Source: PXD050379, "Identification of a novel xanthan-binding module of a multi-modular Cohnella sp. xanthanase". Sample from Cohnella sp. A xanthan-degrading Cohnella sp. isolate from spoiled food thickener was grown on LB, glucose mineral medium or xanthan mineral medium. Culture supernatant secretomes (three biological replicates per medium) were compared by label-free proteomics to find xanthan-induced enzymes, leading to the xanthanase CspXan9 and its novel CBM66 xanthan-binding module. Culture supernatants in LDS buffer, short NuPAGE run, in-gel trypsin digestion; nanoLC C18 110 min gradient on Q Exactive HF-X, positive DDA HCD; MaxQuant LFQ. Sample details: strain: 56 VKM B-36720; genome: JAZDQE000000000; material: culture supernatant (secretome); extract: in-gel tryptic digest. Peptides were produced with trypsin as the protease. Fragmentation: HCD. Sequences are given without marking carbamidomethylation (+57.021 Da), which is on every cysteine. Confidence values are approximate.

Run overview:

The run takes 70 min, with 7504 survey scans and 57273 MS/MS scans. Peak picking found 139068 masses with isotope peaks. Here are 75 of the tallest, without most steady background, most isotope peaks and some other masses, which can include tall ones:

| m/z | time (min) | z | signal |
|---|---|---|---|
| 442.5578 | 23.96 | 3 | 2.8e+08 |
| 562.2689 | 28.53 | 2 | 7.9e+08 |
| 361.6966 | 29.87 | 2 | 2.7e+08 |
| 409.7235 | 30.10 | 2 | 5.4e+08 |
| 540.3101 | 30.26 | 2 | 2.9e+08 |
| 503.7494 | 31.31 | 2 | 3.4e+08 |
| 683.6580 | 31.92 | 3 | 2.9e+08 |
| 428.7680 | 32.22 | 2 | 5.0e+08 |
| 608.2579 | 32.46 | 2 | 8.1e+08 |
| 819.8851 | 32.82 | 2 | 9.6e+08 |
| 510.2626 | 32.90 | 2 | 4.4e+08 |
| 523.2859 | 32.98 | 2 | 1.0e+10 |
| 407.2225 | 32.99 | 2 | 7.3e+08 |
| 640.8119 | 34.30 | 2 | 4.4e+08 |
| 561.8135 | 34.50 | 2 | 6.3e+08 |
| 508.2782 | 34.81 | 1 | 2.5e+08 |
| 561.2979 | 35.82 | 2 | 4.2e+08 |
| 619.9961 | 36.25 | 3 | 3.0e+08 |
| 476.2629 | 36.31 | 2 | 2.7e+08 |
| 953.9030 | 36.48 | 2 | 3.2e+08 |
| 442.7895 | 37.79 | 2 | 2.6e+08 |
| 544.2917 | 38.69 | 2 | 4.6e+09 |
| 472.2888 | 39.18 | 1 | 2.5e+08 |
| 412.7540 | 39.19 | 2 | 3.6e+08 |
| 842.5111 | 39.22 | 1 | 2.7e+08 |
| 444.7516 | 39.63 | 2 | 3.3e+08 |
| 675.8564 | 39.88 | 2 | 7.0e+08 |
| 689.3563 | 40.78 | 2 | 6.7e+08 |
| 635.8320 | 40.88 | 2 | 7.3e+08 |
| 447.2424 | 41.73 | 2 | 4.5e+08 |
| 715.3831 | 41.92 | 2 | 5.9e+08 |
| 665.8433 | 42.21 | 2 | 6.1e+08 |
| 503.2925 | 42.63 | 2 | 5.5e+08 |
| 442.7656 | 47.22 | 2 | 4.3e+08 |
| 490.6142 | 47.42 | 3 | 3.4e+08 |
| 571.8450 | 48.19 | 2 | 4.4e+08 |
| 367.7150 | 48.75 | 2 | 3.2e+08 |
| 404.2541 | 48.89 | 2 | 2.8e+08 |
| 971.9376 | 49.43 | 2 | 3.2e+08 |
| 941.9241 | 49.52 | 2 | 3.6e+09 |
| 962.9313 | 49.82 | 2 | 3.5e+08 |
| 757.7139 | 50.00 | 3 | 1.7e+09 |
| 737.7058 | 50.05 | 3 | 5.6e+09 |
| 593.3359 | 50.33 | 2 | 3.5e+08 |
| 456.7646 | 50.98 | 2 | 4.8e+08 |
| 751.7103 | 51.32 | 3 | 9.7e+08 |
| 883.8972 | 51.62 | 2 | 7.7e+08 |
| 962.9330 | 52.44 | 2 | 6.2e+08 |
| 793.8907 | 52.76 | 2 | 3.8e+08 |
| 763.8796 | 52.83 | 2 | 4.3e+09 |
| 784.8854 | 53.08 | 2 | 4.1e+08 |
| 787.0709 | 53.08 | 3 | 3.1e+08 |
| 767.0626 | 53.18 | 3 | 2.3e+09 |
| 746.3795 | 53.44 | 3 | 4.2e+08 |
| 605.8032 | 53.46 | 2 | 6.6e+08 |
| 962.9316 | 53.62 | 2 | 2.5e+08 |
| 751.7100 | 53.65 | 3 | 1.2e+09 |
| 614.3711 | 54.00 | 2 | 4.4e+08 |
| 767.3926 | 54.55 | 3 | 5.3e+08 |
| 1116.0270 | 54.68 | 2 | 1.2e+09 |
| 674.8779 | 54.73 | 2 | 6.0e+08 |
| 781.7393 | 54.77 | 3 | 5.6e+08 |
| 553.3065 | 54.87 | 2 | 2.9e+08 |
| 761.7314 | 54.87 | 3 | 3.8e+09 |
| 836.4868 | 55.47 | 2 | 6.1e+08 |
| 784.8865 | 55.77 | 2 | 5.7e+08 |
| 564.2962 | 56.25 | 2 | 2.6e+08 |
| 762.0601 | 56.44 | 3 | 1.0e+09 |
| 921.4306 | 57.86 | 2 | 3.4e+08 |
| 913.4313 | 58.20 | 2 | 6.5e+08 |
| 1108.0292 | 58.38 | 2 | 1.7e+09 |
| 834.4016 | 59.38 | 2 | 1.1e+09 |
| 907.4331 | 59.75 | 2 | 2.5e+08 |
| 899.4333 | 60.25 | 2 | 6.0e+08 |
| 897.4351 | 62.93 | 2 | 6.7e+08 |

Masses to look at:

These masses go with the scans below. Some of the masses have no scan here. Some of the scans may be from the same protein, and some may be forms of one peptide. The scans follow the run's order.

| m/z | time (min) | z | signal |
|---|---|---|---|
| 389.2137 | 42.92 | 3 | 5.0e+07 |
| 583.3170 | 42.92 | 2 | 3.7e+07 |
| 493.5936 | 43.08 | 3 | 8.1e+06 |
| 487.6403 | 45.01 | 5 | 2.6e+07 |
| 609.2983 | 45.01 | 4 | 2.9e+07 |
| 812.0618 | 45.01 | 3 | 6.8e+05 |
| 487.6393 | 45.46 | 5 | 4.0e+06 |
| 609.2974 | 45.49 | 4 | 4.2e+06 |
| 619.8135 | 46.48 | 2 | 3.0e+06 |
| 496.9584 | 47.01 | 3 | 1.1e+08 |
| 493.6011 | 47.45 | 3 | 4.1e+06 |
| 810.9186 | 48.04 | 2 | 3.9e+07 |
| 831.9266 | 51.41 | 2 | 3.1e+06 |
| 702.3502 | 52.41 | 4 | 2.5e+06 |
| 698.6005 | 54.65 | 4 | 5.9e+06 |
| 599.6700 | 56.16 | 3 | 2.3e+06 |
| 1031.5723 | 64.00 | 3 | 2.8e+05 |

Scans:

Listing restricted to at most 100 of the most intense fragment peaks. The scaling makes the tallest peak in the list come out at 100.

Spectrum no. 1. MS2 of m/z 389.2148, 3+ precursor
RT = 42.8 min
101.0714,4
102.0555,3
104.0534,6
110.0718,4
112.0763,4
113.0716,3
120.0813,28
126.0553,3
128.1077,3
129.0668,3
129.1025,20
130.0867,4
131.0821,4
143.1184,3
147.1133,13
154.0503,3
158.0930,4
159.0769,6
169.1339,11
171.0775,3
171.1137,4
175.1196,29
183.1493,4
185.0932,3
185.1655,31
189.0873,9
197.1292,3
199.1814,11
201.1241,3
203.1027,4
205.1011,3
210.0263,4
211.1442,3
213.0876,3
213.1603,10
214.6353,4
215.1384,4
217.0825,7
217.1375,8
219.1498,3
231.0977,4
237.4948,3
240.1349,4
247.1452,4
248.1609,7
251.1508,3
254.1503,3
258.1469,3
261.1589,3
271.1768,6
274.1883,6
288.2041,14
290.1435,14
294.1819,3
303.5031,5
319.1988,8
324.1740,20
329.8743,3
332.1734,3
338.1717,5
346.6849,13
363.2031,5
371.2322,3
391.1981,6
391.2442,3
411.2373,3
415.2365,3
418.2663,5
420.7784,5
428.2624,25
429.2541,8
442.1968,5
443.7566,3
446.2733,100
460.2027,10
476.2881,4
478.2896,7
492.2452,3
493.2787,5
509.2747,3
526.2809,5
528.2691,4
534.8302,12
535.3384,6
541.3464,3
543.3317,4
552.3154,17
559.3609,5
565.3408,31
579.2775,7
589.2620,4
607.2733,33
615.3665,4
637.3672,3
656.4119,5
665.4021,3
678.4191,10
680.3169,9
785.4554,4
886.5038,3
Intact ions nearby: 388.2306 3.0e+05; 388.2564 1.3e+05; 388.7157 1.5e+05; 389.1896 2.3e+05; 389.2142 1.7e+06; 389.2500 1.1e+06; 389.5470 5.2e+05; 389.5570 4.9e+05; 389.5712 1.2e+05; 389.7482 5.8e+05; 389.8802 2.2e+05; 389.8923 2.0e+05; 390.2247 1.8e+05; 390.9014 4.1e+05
Top candidate: SEKDFLGTIR [99%]
Protein: Sugar phosphate isomerase/epimerase (KB449_27810, A0ABT6TRC8, Cohnella hashimotonis)
Interpreted peaks:
ion	m/z
y4	446.27
b5	607.27
y1	175.12
immonium F	120.08
y4-H2O	428.26
y2	288.20
b4	460.20
a2	189.09
b2	217.08
a5	579.28
y2-NH3	271.18
int(KDF)	391.20
y5	559.36
b4-H2O	442.20
y4-H2O++	214.64
y1-NH3	158.09
b5-H2O	589.26
immonium E	102.06
y5-H2O	541.35

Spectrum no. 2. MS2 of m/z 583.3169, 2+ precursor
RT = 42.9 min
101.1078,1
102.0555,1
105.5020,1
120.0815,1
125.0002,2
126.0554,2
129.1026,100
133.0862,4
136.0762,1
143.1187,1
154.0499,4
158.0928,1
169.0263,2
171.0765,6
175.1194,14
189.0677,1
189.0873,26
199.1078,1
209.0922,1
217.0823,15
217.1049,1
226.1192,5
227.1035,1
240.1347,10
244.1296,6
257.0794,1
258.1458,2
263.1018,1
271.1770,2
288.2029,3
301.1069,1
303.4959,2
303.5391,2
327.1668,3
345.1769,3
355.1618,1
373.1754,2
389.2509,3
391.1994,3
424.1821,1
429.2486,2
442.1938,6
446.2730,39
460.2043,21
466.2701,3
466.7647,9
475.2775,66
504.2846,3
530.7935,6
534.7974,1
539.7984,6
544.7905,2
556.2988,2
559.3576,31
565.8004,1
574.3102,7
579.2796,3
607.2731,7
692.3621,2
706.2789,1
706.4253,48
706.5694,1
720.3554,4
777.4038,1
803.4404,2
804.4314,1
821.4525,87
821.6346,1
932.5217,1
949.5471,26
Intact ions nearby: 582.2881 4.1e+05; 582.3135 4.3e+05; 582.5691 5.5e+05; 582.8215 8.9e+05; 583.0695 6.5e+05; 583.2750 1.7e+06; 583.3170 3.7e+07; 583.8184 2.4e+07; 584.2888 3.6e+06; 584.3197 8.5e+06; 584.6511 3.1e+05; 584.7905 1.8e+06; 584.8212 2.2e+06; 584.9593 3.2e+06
Same neutral mass as scan 1, at another charge and at about the same time. Shared peaks include that scan's b2, b4, b5, y1, y2, y4 and y5.
Top candidate: SEKDFLGTIR [99%]
Protein: Sugar phosphate isomerase/epimerase (KB449_27810, A0ABT6TRC8, Cohnella hashimotonis)
Interpreted peaks:
ion	m/z
y7	821.45
y8++	475.28
y6	706.43
y4	446.27
y5	559.36
y8	949.55
a2	189.09
b4	460.20
b2	217.08
y1	175.12
int(EK-H2O)	240.13
y8-NH3++	466.76
precursor-H2O++	574.31
b5	607.27
y9++	539.80
b4-H2O	442.19
int(KD)	244.13
y9-H2O++	530.79
b6	720.36
y3	389.25
y2	288.20
b3-H2O	327.17
b3	345.18
y8-H2O++	466.27
int(KDF)	391.20
a5	579.28
int(KDFL)	504.28
y2-NH3	271.18
y4-NH3	429.25
y7-H2O	803.44
a6	692.36
int(EK)	258.15
int(DF)	263.10
y7-NH3	804.43
immonium F	120.08
y8-NH3	932.52
immonium E	102.06
immonium K	101.11
y1-NH3	158.09

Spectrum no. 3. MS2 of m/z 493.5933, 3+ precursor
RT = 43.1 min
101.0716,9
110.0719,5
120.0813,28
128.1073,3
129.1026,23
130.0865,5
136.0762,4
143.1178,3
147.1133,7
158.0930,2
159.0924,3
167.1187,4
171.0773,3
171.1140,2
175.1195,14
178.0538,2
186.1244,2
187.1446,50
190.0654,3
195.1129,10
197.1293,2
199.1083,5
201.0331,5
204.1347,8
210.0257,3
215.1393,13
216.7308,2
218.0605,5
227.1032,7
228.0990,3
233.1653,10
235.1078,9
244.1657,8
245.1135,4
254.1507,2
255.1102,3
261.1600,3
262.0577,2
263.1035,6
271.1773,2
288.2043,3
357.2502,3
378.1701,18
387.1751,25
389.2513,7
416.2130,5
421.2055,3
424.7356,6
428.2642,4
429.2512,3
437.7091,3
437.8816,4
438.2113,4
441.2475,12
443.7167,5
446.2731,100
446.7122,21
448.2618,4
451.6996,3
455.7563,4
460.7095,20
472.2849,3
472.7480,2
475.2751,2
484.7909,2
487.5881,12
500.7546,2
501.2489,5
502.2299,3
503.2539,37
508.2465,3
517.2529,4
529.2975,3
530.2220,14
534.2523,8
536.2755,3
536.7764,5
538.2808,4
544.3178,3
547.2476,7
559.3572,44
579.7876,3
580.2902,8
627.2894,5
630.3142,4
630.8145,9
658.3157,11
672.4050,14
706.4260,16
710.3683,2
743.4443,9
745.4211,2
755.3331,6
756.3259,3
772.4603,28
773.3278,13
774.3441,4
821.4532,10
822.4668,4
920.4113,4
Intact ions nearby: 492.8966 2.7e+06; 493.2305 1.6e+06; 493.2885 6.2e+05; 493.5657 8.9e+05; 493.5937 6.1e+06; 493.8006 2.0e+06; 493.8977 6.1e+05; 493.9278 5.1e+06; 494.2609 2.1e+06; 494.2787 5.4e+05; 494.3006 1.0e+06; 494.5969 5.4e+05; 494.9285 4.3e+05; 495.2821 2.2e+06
Against scan 1, this peptide measures about 313.14 Da heavier. The peaks in common include that scan's y1, y2, y4 and y5. Shifted by that mass: that scan's b2 to 530.22 (b4 here), b5 to 920.41 (b7 here).
Top candidate: (+42.01)-DRSEKDFLGTIR [50%]
Protein: Sugar phosphate isomerase/epimerase (KB449_27810, A0ABT6TRC8, Cohnella hashimotonis), if the peptide is right
Interpreted peaks:
ion	m/z
y4	446.27
int(TI-CO)	187.14
y5	559.36
immonium F	120.08
b6++	387.18
b7++	460.71
b6-H2O++	378.17
y6	706.43
y1	175.12
b4	530.22
int(TI)	215.14
precursor-H2O+++	487.59
y11+++	441.25
b5	658.32
y7	821.45
int(FL-CO)	233.17
int(DF-CO)	235.11
y3	389.25
int(DF)	263.10
b6-H2O	755.33
y4-H2O	428.26
b7	920.41
b8++	517.25
b7-H2O++	451.70
y4-NH3	429.25
int(LG-CO)	143.12
int(FL)	261.16
b8-H2O++	508.25
a4	502.23
y2	288.20
int(LG)	171.11
y3-H2O++	186.12
int(TI-H2O)	197.13
y8++	475.28
y2-NH3	271.18
y1-NH3	158.09

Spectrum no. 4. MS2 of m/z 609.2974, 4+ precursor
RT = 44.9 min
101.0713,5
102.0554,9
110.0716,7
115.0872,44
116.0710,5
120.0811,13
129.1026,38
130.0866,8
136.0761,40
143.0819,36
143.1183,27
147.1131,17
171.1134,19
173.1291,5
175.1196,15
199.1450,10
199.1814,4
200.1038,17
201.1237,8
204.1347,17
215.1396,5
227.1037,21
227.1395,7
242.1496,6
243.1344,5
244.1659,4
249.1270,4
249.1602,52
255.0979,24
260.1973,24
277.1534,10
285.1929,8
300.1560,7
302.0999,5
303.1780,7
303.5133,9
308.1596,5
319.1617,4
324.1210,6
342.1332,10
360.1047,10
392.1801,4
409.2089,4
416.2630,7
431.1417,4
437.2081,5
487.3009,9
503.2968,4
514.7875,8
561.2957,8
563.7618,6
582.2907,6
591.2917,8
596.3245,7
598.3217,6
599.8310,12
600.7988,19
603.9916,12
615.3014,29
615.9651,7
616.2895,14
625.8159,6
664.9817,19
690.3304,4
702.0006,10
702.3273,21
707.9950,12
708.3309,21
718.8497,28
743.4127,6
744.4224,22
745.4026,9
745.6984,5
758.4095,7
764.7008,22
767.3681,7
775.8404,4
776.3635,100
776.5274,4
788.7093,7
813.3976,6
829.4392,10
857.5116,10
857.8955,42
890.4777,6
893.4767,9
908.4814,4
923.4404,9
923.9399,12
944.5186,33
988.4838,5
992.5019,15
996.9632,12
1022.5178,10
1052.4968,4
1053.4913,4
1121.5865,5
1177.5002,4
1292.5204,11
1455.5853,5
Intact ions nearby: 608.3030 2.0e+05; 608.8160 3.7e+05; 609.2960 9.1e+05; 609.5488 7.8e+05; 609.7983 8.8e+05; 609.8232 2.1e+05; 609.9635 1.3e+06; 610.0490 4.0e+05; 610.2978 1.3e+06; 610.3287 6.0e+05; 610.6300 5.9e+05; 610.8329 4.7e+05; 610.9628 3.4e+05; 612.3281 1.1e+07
Top candidate: AAGLEFGYHNHAFEFKPAQDGK [99%]
Protein: Sugar phosphate isomerase/epimerase (KB449_27810, A0ABT6TRC8, Cohnella hashimotonis)
Interpreted peaks:
ion	m/z
a2	115.09
immonium Y	136.08
y1-H2O	129.10
b2	143.08
y20+++	764.70
b13++	708.33
y17+++	664.98
y1	147.11
y2	204.13
b3	200.10
immonium F	120.08
y18+++	708.00
y16++ 13C	923.94
immonium E	102.06
y16++	923.44
y1-NH3	130.09
int(GLE)	300.16
immonium H	110.07
y16+++	615.97
y14++	813.40
int(AGL)	242.15
y7	743.41
y8	890.48
y19+++	745.70
immonium Q	101.07
y6++	308.16
y3	319.16
y18-H2O++	1052.50
Another precursor seems to contribute: LYDGEEVEGFKDADLK [z=3] - y2 260.20, b2 277.15, b3 392.18, y8 893.48, y9 1022.52, y10 1121.59

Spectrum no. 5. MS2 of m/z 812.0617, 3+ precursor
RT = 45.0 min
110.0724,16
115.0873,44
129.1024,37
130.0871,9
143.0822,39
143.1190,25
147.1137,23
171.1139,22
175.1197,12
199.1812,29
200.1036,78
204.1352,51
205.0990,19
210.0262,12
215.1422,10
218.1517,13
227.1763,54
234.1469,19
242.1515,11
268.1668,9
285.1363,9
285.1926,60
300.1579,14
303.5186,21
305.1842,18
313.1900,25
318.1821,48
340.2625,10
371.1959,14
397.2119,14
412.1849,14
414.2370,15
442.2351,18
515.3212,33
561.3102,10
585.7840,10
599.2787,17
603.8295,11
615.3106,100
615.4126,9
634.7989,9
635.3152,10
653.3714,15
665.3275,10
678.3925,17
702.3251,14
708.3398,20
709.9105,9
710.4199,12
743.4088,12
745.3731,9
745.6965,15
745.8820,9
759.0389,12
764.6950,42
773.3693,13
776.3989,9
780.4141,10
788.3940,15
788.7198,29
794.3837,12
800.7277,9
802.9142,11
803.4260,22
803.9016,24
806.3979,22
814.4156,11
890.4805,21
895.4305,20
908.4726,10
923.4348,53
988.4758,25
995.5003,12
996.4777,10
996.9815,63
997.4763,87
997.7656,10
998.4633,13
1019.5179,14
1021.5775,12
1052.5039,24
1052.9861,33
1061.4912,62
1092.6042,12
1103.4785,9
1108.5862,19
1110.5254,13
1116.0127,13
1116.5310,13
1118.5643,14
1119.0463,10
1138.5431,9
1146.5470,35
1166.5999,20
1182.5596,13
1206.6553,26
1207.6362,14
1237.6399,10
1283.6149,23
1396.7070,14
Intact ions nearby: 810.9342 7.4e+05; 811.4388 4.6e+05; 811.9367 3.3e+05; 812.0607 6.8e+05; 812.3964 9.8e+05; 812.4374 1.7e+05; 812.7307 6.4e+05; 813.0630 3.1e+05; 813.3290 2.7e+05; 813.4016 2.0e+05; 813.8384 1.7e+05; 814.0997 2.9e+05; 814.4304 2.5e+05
The same neutral mass as scan 4, in a different charge state and at about the same time. The peaks in common include scan 4's b3, b13++, y1, y2, y7, y8, y16++ and y19+++.
Top candidate: AAGLEFGYHNHAFEFKPAQDGK [99%]
Protein: Sugar phosphate isomerase/epimerase (KB449_27810, A0ABT6TRC8, Cohnella hashimotonis)
Interpreted peaks:
ion	m/z
y6	615.31
y17++ 13C	997.48
b3	200.10
y17++	996.98
y18++	1061.49
a4	285.19
y16++	923.43
y2	204.14
a2	115.09
b2	143.08
y1-H2O	129.10
y20++	1146.55
y18-NH3++	1052.99
b4	313.19
y17-NH3++	988.48
int(GL-CO)	143.12
y18-H2O++	1052.50
y1	147.11
int(GL)	171.11
precursor-NH3+++	806.40
y8	890.48
b13++	708.34
y10	1166.60
int(FG)	205.10
b5	442.24
b11++	599.28
immonium H	110.07
a5	414.24
y19+++	745.70
int(PAQD)	412.18
y9	1019.52
int(AGLE)	371.20
int(GLE)	300.16
b20++	1116.01
y7	743.41
int(AGL)	242.15
y11	1237.64
b12++	634.80
y1-NH3	130.09

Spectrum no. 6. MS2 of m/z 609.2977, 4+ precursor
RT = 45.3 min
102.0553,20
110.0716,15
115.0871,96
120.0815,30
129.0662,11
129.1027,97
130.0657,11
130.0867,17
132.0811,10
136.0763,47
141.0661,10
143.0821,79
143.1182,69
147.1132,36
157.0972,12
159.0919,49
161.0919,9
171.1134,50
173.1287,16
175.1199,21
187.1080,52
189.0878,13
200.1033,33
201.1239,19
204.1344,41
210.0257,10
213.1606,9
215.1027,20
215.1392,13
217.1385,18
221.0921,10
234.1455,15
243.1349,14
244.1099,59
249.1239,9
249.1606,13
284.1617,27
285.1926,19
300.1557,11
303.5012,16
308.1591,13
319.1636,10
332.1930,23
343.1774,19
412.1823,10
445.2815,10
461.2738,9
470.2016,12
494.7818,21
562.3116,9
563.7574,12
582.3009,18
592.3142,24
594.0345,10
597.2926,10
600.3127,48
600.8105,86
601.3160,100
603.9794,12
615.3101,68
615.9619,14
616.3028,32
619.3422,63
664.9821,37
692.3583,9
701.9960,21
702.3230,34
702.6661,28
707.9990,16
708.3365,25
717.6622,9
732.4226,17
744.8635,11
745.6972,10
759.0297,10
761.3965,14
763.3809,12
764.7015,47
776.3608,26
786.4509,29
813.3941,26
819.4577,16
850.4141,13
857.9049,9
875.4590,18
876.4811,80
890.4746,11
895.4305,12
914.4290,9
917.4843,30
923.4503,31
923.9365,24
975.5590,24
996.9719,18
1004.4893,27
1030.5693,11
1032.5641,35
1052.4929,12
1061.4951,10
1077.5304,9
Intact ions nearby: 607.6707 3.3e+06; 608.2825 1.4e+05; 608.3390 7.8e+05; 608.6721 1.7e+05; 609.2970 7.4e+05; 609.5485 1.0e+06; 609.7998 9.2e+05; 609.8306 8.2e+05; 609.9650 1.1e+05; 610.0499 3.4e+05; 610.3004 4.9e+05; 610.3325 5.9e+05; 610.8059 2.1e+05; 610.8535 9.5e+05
Same precursor as scan 4 and at about the same time. Recurring here: scan 4's y6++, y8, y14++, y16+++, y17+++, y18+++, y19+++ and y20+++.
Top candidate: AAGLEFGYHNHAFEFKPAQDGK [99%]
Protein: Sugar phosphate isomerase/epimerase (KB449_27810, A0ABT6TRC8, Cohnella hashimotonis)
Interpreted peaks:
ion	m/z
y1-H2O	129.10
a2	115.09
b2	143.08
y6	615.31
y2-NH3	187.11
y20+++	764.70
immonium Y	136.08
y2	204.13
y17+++	664.98
y1	147.11
b3	200.10
immonium F	120.08
y14++	813.39
b13++	708.34
immonium E	102.06
y17++	996.97
y1-NH3	130.09
y18+++	708.00
immonium H	110.07
y16+++	615.96
y6++	308.16
y18-H2O++	1052.49
y13++	744.86
int(GLE)	300.16
y8	890.47
int(PAQD)	412.18
y3	319.16
y19+++	745.70
y18++	1061.50
y16-H2O++	914.43

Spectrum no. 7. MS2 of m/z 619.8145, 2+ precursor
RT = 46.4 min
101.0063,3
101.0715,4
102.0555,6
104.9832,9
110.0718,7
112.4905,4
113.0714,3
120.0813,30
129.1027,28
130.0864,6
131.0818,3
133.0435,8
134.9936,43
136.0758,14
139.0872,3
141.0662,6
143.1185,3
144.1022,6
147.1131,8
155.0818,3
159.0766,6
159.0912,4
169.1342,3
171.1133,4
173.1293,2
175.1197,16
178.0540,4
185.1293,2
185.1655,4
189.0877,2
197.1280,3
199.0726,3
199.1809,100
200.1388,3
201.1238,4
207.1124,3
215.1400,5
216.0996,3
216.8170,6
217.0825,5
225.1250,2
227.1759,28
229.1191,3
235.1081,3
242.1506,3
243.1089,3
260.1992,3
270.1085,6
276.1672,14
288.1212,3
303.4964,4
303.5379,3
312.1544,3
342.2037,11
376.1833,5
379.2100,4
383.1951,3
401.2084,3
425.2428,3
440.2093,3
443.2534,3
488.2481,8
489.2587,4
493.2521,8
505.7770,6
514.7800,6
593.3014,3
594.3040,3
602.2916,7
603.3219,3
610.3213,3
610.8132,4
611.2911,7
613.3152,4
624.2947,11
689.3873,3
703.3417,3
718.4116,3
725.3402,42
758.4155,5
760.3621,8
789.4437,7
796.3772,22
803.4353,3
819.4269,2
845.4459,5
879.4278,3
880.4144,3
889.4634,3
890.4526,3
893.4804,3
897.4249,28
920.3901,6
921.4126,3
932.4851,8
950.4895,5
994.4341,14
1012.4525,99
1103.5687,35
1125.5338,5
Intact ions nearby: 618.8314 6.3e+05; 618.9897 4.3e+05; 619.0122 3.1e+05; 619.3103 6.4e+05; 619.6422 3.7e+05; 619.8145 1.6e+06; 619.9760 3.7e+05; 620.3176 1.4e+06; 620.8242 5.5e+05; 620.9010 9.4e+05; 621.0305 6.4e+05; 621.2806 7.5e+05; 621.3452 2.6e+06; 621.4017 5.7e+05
Top candidate: GTEGGFSLINDK via the M+1 peak [80%]
Protein: Gfo/Idh/MocA family oxidoreductase (KB449_13415, A0ABT6TJ47, Cohnella hashimotonis), if the peptide is right
Interpreted peaks:
ion	m/z
immonium F	120.08
y1-H2O	129.10
y1	147.11
y9-H2O	932.49
immonium E	102.06
b3-H2O	270.11
b2-H2O	141.07
y1-NH3	130.09
b2	159.08
y3	376.18
y9	950.49
y4	489.26
y6	689.39
a2	131.08
y8	893.48
b3	288.12
y7-NH3	819.43

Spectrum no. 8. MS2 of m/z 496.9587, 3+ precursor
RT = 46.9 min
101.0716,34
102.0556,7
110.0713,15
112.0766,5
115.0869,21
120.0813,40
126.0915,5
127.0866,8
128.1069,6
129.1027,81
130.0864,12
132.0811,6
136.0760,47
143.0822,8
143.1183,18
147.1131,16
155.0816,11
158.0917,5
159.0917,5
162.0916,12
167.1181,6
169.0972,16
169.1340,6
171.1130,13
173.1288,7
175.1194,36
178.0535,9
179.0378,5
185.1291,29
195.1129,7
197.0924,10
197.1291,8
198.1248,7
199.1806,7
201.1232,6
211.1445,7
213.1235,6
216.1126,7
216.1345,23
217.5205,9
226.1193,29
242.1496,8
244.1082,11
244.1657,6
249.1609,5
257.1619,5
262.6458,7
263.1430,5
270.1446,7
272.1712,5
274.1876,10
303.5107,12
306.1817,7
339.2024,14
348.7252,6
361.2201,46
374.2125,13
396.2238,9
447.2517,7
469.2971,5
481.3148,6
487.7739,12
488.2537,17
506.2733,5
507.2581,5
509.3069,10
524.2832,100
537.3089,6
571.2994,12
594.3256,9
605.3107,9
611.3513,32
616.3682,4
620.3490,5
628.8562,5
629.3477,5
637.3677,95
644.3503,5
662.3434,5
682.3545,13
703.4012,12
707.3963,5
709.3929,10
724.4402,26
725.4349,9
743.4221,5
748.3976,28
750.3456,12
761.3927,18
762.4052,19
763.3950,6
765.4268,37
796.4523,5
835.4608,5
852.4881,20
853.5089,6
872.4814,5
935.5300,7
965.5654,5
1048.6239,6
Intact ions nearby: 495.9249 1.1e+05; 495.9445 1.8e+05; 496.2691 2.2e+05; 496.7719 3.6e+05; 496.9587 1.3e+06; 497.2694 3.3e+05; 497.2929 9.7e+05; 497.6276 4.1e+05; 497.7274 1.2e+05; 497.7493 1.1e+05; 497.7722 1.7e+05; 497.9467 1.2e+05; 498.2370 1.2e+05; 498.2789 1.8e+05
Top candidate: none found

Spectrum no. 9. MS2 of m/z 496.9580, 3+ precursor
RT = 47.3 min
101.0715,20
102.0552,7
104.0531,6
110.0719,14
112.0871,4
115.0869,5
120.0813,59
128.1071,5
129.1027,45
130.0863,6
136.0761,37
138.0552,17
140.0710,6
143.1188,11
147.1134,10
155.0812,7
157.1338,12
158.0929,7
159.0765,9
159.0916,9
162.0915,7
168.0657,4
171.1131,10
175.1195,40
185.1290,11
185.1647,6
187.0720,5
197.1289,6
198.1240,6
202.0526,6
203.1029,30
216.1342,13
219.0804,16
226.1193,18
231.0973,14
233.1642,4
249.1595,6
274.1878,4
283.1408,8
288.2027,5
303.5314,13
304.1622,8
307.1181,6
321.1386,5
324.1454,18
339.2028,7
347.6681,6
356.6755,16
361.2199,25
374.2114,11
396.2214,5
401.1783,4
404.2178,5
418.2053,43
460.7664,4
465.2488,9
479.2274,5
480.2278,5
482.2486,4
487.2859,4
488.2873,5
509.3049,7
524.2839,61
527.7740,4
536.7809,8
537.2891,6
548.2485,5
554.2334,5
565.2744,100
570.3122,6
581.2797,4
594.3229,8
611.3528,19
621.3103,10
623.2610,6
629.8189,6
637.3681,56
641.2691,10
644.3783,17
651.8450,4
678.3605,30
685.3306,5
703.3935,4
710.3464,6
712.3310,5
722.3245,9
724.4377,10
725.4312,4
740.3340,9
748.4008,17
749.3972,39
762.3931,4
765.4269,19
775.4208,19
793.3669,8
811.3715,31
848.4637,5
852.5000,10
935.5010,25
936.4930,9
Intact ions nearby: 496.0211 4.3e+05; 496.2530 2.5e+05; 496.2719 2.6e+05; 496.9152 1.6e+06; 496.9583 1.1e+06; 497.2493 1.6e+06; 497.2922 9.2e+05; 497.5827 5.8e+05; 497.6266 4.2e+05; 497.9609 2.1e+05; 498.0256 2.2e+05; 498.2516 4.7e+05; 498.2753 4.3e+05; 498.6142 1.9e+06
Top candidate: no peptide assigned

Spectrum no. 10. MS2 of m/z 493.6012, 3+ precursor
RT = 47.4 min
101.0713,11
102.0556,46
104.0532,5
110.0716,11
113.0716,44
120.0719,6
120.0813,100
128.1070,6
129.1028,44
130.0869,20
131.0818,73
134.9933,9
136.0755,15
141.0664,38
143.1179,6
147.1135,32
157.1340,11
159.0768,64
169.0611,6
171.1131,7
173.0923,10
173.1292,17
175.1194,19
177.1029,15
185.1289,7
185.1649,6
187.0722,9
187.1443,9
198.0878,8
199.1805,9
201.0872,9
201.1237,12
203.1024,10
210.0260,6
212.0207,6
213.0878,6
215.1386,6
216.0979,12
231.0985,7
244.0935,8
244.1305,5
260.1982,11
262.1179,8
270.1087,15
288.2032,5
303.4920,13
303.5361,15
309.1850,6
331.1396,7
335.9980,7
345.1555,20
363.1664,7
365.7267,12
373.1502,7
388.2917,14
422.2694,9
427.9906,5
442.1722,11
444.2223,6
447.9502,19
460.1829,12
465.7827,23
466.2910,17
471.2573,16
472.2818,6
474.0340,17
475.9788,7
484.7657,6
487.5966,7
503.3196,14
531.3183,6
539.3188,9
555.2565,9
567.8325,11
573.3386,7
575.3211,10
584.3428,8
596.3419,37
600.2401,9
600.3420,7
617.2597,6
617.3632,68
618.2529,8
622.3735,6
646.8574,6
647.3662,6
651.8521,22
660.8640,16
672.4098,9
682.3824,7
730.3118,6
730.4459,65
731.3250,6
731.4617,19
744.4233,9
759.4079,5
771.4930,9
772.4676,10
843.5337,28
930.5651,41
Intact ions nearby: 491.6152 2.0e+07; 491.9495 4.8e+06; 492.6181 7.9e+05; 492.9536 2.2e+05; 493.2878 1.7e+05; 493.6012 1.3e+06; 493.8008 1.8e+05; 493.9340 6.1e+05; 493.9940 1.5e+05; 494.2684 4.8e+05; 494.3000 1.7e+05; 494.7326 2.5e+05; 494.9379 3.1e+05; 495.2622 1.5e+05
Top candidate: GTEGGFSLINDKLK [99%]
Protein: Gfo/Idh/MocA family oxidoreductase (KB449_13415, A0ABT6TJ47, Cohnella hashimotonis)
Interpreted peaks:
ion	m/z
immonium F	120.08
a2	131.08
y5	617.36
y6	730.45
b2	159.08
immonium E	102.06
y1-H2O	129.10
y8	930.57
b2-H2O	141.07
y11++	596.34
y1	147.11
y7	843.53
y8++	465.78
y12-H2O++	651.85
y1-NH3	130.09
int(SL-CO)	173.13
int(INDK)	471.26
y12++	660.86
b3-H2O	270.11
y3	388.29
y4	503.32
int(SL)	201.12
y6++	365.73
y10++	567.83
y2	260.20
int(TE-CO)	203.10
y9++	539.32
y7++	422.27
int(EG)	187.07
int(EGG)	244.09
int(GGF)	262.12
b7-H2O	618.25
y5-NH3	600.34
int(TE)	231.10
precursor-H2O+++	487.60
int(TE-H2O)	213.09
int(EG-H2O)	169.06
y5++	309.19
int(DK)	244.13

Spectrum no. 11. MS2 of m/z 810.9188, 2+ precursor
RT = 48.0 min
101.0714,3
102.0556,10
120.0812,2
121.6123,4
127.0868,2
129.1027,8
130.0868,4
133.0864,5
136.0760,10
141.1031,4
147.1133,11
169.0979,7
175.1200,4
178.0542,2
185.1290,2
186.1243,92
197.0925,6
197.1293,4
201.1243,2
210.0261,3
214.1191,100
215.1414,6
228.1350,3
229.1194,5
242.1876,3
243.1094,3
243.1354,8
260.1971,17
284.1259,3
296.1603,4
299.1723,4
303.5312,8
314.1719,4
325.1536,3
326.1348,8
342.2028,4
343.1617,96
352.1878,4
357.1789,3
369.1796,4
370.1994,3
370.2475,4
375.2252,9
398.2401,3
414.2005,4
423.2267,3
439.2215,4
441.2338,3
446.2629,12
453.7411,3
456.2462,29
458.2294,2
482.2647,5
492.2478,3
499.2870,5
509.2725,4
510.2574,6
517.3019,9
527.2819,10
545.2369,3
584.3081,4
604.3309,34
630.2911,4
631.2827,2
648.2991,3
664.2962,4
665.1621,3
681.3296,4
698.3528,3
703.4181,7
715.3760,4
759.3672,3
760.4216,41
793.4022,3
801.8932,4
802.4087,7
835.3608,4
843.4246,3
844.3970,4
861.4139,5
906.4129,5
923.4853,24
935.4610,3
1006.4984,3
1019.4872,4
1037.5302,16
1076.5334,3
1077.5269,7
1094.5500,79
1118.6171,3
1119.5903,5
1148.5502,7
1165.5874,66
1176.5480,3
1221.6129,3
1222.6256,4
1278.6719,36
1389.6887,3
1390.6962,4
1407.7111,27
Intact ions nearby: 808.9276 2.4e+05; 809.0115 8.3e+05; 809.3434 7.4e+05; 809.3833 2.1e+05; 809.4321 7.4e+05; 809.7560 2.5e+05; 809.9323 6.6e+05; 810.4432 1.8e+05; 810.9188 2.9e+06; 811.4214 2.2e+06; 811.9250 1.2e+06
Top candidate: NVELAGNYGVSAADLK [99%]
Protein: Sugar phosphate isomerase/epimerase (KB449_27810, A0ABT6TRC8, Cohnella hashimotonis)
Interpreted peaks:
ion	m/z
b2	214.12
b3	343.16
a2	186.12
y11	1094.55
y12	1165.59
y8	760.42
y13	1278.67
y6	604.33
b4	456.25
y14	1407.71
y9	923.49
y2	260.20
y10	1037.53
y4	446.26
y1	147.11
b5	527.28
immonium Y	136.08
immonium E	102.06
y5	517.30
y3	375.23
y1-H2O	129.10
int(EL)	243.14
b3-NH3	326.13
y12-NH3	1148.55
precursor-NH3++	802.41
y11-NH3	1077.53
int(EL-CO)	215.14
b5-NH3	510.26
b2-NH3	197.09
b8	861.41
y5-H2O	499.29
int(VE)	229.12
b6	584.31
y14-NH3	1390.70
y1-NH3	130.09
b4-NH3	439.22
int(ELA-H2O)	296.16
b5-H2O	509.27
int(ELA)	314.17
int(VEL)	342.20
int(AGN)	243.11
y11-H2O	1076.53
b3-H2O	325.15
y2-H2O	242.19
b7	698.35
int(LA)	185.13
int(VE-CO)	201.12

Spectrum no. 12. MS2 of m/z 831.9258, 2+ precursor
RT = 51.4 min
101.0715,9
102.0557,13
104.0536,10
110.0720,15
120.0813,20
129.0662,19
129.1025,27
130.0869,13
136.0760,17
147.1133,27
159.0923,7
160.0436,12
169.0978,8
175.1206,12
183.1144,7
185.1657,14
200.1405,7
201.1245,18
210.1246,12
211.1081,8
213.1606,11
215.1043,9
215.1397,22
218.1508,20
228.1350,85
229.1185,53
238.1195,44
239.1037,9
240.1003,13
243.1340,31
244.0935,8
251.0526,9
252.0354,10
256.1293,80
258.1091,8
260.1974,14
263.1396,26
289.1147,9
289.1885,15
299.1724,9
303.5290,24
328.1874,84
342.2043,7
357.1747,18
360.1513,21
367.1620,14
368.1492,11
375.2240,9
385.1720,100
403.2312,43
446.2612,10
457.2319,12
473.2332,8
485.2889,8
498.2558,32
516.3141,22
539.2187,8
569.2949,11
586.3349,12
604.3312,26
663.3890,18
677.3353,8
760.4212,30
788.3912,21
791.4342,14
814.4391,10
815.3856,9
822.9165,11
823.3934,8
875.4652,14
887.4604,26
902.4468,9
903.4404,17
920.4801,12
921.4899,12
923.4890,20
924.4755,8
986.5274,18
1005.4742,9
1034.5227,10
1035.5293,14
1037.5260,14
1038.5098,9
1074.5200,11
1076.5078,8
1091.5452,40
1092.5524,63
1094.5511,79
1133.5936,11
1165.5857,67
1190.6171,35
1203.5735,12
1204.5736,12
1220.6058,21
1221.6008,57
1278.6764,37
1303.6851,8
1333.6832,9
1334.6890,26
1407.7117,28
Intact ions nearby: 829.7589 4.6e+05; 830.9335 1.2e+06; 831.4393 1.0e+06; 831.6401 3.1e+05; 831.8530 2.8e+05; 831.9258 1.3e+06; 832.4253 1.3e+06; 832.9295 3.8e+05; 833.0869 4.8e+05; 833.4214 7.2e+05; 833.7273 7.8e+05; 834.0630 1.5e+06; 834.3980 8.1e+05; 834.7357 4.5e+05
Compared with scan 11, this peptide measures about 42.01 Da heavier. Recurring here: scan 11's y6, y8, y9, y10, y11, y12, y13 and y14. Shifted by that mass: that scan's b2 to 256.13, b3 to 385.17, b4 to 498.26, b5 to 569.29.
Top candidate: (+42.01)-NVELAGNYGVSAADLK [65%]
Protein: Sugar phosphate isomerase/epimerase (KB449_27810, A0ABT6TRC8, Cohnella hashimotonis), if the peptide is right
Interpreted peaks:
ion	m/z
b3	385.17
a2	228.14
b2	256.13
y11	1094.55
y12	1165.59
b2-H2O	238.12
y13	1278.68
b4	498.26
y8	760.42
y14	1407.71
y1	147.11
y1-H2O	129.10
y6	604.33
y9	923.49
a1	129.07
a3	357.17
immonium Y	136.08
b3-H2O	367.16
y10	1037.53
y2	260.20
immonium E	102.06
y1-NH3	130.09
precursor-H2O++	822.92
b3-NH3	368.15
b5	569.29
y4	446.26
b2-NH3	239.10
y3	375.22
int(AAD)	258.11
int(VEL)	342.20

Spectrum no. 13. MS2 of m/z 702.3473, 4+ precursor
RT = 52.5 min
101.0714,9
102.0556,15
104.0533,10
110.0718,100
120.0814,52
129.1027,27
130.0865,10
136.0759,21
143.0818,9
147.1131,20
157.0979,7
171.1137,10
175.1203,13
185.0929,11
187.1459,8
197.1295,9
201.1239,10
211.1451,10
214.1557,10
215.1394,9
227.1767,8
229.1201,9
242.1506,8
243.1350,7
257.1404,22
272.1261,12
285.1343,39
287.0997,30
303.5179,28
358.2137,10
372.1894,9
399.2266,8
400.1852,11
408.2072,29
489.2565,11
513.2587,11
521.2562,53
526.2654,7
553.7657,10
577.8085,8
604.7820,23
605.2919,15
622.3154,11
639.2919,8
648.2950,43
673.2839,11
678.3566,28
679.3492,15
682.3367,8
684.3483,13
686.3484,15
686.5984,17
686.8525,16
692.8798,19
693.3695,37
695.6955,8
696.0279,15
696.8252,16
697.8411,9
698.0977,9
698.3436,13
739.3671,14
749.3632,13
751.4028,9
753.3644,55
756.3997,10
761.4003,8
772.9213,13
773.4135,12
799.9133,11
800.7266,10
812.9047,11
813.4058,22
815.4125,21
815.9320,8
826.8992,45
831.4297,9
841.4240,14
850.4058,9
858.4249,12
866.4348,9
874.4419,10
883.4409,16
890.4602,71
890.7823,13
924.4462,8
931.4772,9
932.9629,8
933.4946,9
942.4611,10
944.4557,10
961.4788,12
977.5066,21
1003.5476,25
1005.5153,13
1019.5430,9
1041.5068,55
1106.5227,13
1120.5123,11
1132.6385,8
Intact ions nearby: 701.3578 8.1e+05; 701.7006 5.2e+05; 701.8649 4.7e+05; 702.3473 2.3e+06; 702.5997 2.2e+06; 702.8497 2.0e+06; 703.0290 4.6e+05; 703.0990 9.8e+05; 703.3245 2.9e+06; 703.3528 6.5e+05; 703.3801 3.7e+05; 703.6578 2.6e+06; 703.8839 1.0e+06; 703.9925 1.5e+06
Top candidate: HFVECVLGHESPIFLPEHGVDM(+15.99)IK [99%]
Protein: Gfo/Idh/MocA family oxidoreductase (KB449_13415, A0ABT6TJ47, Cohnella hashimotonis)
Interpreted peaks:
ion	m/z
immonium H	110.07
y9	1041.51
b13++	753.36
y9++	521.26
immonium F	120.08
b14++	826.90
b11++	648.30
b2	285.13
y7++	408.21
y6	678.36
y1-H2O	129.10
b10++	604.78
a2	257.14
y9-CH4SO	977.51
y7	815.41
y1	147.11
precursor-CH4SO++++ 13C	686.60
b15++	883.44
precursor-CH4SO++++ 13C2	686.85
b12++	696.83
precursor-CH4SO++++	686.35
immonium E	102.06
y22+++	841.42
precursor-NH3++++ 13C	698.34
y17++	961.48
int(GVD)	272.13
int(SP)	185.09
y14++	799.91
y16+++	622.32
b5	673.28
y9-CH4SO++	489.26
y1-NH3	130.09
int(PIF)	358.21
b8	942.46
int(PI)	211.15
y13++	756.40
b21+++	800.73
y8	944.46
int(LG)	171.11
immonium M	104.05
b15-H2O++	874.44
int(VE-CO)	201.12
precursor-H2O++++	697.84
precursor-NH3++++	698.10
int(VE)	229.12
y16++	932.96
b11-H2O++	639.29
b8-H2O	924.45
y10++	577.81
int(GV)	157.10

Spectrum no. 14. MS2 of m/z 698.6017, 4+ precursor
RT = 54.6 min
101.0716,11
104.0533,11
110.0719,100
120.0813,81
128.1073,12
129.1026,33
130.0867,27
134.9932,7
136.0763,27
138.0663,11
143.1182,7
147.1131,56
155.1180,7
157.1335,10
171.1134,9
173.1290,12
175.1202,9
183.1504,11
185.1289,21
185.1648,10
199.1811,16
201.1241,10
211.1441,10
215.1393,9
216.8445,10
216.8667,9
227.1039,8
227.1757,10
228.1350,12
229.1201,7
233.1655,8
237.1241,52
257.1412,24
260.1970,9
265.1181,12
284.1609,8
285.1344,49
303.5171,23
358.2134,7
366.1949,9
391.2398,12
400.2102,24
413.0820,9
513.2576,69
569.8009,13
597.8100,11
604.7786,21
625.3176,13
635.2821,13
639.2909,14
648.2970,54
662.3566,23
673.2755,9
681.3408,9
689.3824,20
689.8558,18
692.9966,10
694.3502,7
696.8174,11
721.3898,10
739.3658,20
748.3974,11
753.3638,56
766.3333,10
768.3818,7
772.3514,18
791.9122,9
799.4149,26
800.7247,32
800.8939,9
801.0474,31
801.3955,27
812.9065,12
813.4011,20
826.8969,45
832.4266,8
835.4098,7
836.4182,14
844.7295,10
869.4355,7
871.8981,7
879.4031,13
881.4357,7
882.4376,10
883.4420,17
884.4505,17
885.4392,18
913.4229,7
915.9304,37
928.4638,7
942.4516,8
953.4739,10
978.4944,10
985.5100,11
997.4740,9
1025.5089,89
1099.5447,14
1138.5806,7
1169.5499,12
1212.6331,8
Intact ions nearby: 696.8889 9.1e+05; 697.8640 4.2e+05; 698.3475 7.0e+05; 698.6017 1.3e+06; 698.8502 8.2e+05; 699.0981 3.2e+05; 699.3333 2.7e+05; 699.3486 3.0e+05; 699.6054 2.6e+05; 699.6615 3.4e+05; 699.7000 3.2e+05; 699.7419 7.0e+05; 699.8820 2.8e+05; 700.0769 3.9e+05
Top candidate: HFVECVLGHESPIFLPEHGVDMIK via the M+1 peak [99%]
Protein: Gfo/Idh/MocA family oxidoreductase (KB449_13415, A0ABT6TJ47, Cohnella hashimotonis)
Interpreted peaks:
ion	m/z
immonium H	110.07
y9	1025.51
immonium F	120.08
y9++	513.26
b13++	753.36
y1	147.11
b11++	648.30
b2	285.13
b14++	826.90
y1-H2O	129.10
b21+++	800.72
y1-NH3	130.09
y7	799.41
y7++	400.21
a2	257.14
y6	662.36
b10++	604.78
b7	885.44
b6	772.35
b15++	883.44
b11-H2O++	639.29
y10++	569.80
int(PEHGVD)	635.28
y3	391.24
b12++	696.82
int(PI-CO)	183.15
y13++	748.40
immonium M	104.05
int(PI)	211.14
y17++	953.47
int(VE-CO)	201.12
y14++	791.91
y2	260.20
b3-H2O	366.19
int(LG)	171.11
b5	673.28
b8	942.45
int(PE)	227.10
int(PIF)	358.21
int(LG-CO)	143.12
y8	928.46
y10	1138.58
int(VE)	229.12

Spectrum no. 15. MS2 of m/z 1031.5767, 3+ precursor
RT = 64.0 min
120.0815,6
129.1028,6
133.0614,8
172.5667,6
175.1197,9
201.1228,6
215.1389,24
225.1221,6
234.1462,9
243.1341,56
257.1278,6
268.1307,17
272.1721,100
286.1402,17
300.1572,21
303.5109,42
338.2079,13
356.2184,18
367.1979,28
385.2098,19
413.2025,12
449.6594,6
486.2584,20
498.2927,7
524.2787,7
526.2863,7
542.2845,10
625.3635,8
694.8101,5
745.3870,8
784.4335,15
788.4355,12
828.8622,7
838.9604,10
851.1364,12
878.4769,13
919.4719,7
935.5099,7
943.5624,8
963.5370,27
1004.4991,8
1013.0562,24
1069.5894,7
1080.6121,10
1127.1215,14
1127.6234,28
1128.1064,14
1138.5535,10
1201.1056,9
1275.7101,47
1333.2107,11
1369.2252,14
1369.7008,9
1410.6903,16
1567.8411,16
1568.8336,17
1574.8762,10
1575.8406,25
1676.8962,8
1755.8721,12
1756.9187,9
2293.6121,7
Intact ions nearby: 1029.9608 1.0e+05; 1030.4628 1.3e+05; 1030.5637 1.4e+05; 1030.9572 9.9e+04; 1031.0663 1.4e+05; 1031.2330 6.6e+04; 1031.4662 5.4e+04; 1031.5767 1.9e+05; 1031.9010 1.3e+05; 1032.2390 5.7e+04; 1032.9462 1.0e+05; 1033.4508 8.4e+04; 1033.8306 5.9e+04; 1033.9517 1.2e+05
Top candidate: ELIADPSIDIVGISTPNLYHSEIAIAALR via the M+1 peak [90%]
Protein: Gfo/Idh/MocA family oxidoreductase (KB449_13415, A0ABT6TJ47, Cohnella hashimotonis)
Interpreted peaks:
ion	m/z
b2	243.13
y24++	1275.71
y21++ 13C	1127.62
y18++	963.54
a2	215.14
y19++	1013.06
int(IAD)	300.16
int(DIVG)	385.21
b3	356.22
y14 13C	1568.83
int(STP-H2O)	268.13
int(STP)	286.14
y14	1567.84
y14++	784.43
y21++	1127.12
b3-H2O	338.21
y16++	878.48
int(DPSI)	413.20
y25++	1333.21
b5	542.28
y10	1080.61
y1	175.12
y9	943.56
b5-H2O	524.28
int(PSIDI)	526.29
y20++	1069.59
b2-H2O	225.12

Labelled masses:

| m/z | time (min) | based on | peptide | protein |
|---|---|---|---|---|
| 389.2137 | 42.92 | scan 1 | SEKDFLGTIR | Sugar phosphate isomerase/epimerase (A0ABT6TRC8) |
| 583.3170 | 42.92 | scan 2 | SEKDFLGTIR | Sugar phosphate isomerase/epimerase (A0ABT6TRC8) |
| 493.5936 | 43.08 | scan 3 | (+42.01)-DRSEKDFLGTIR (uncertain) | Sugar phosphate isomerase/epimerase (A0ABT6TRC8), if the peptide is right |
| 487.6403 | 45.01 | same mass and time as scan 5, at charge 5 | AAGLEFGYHNHAFEFKPAQDGK | Sugar phosphate isomerase/epimerase (A0ABT6TRC8) |
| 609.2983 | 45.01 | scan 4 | AAGLEFGYHNHAFEFKPAQDGK | Sugar phosphate isomerase/epimerase (A0ABT6TRC8) |
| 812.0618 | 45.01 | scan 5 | AAGLEFGYHNHAFEFKPAQDGK | Sugar phosphate isomerase/epimerase (A0ABT6TRC8) |
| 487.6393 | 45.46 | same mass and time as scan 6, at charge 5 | AAGLEFGYHNHAFEFKPAQDGK | Sugar phosphate isomerase/epimerase (A0ABT6TRC8) |
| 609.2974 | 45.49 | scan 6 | AAGLEFGYHNHAFEFKPAQDGK | Sugar phosphate isomerase/epimerase (A0ABT6TRC8) |
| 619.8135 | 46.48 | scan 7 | GTEGGFSLINDK via the M+1 peak (uncertain) | Gfo/Idh/MocA family oxidoreductase (A0ABT6TJ47), if the peptide is right |
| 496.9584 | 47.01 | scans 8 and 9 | unlabelled | - |
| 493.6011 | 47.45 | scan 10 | GTEGGFSLINDKLK | Gfo/Idh/MocA family oxidoreductase (A0ABT6TJ47) |
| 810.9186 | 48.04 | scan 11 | NVELAGNYGVSAADLK | Sugar phosphate isomerase/epimerase (A0ABT6TRC8) |
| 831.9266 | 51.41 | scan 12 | (+42.01)-NVELAGNYGVSAADLK (uncertain) | Sugar phosphate isomerase/epimerase (A0ABT6TRC8), if the peptide is right |
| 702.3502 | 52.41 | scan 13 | HFVECVLGHESPIFLPEHGVDM(+15.99)IK | Gfo/Idh/MocA family oxidoreductase (A0ABT6TJ47) |
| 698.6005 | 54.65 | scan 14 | HFVECVLGHESPIFLPEHGVDMIK via the M+1 peak | Gfo/Idh/MocA family oxidoreductase (A0ABT6TJ47) |
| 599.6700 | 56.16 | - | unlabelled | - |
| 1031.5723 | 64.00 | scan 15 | ELIADPSIDIVGISTPNLYHSEIAIAALR via the M+1 peak | Gfo/Idh/MocA family oxidoreductase (A0ABT6TJ47) |

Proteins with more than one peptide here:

- Scans 1, 2, 4, 5, 6 and 11: 3 peptides of Sugar phosphate isomerase/epimerase (KB449_27810, A0ABT6TRC8, Cohnella hashimotonis). These scans cover residues 17-26, 35-50 and 126-147 of its 256 residues. Scans 3 and 12 may belong here too.
- Scans 10, 13, 14 and 15: 3 peptides of Gfo/Idh/MocA family oxidoreductase (KB449_13415, A0ABT6TJ47, Cohnella hashimotonis). These scans cover residues 59-87, 262-275 and 305-328 of its 345 residues. Scan 7 may belong here too.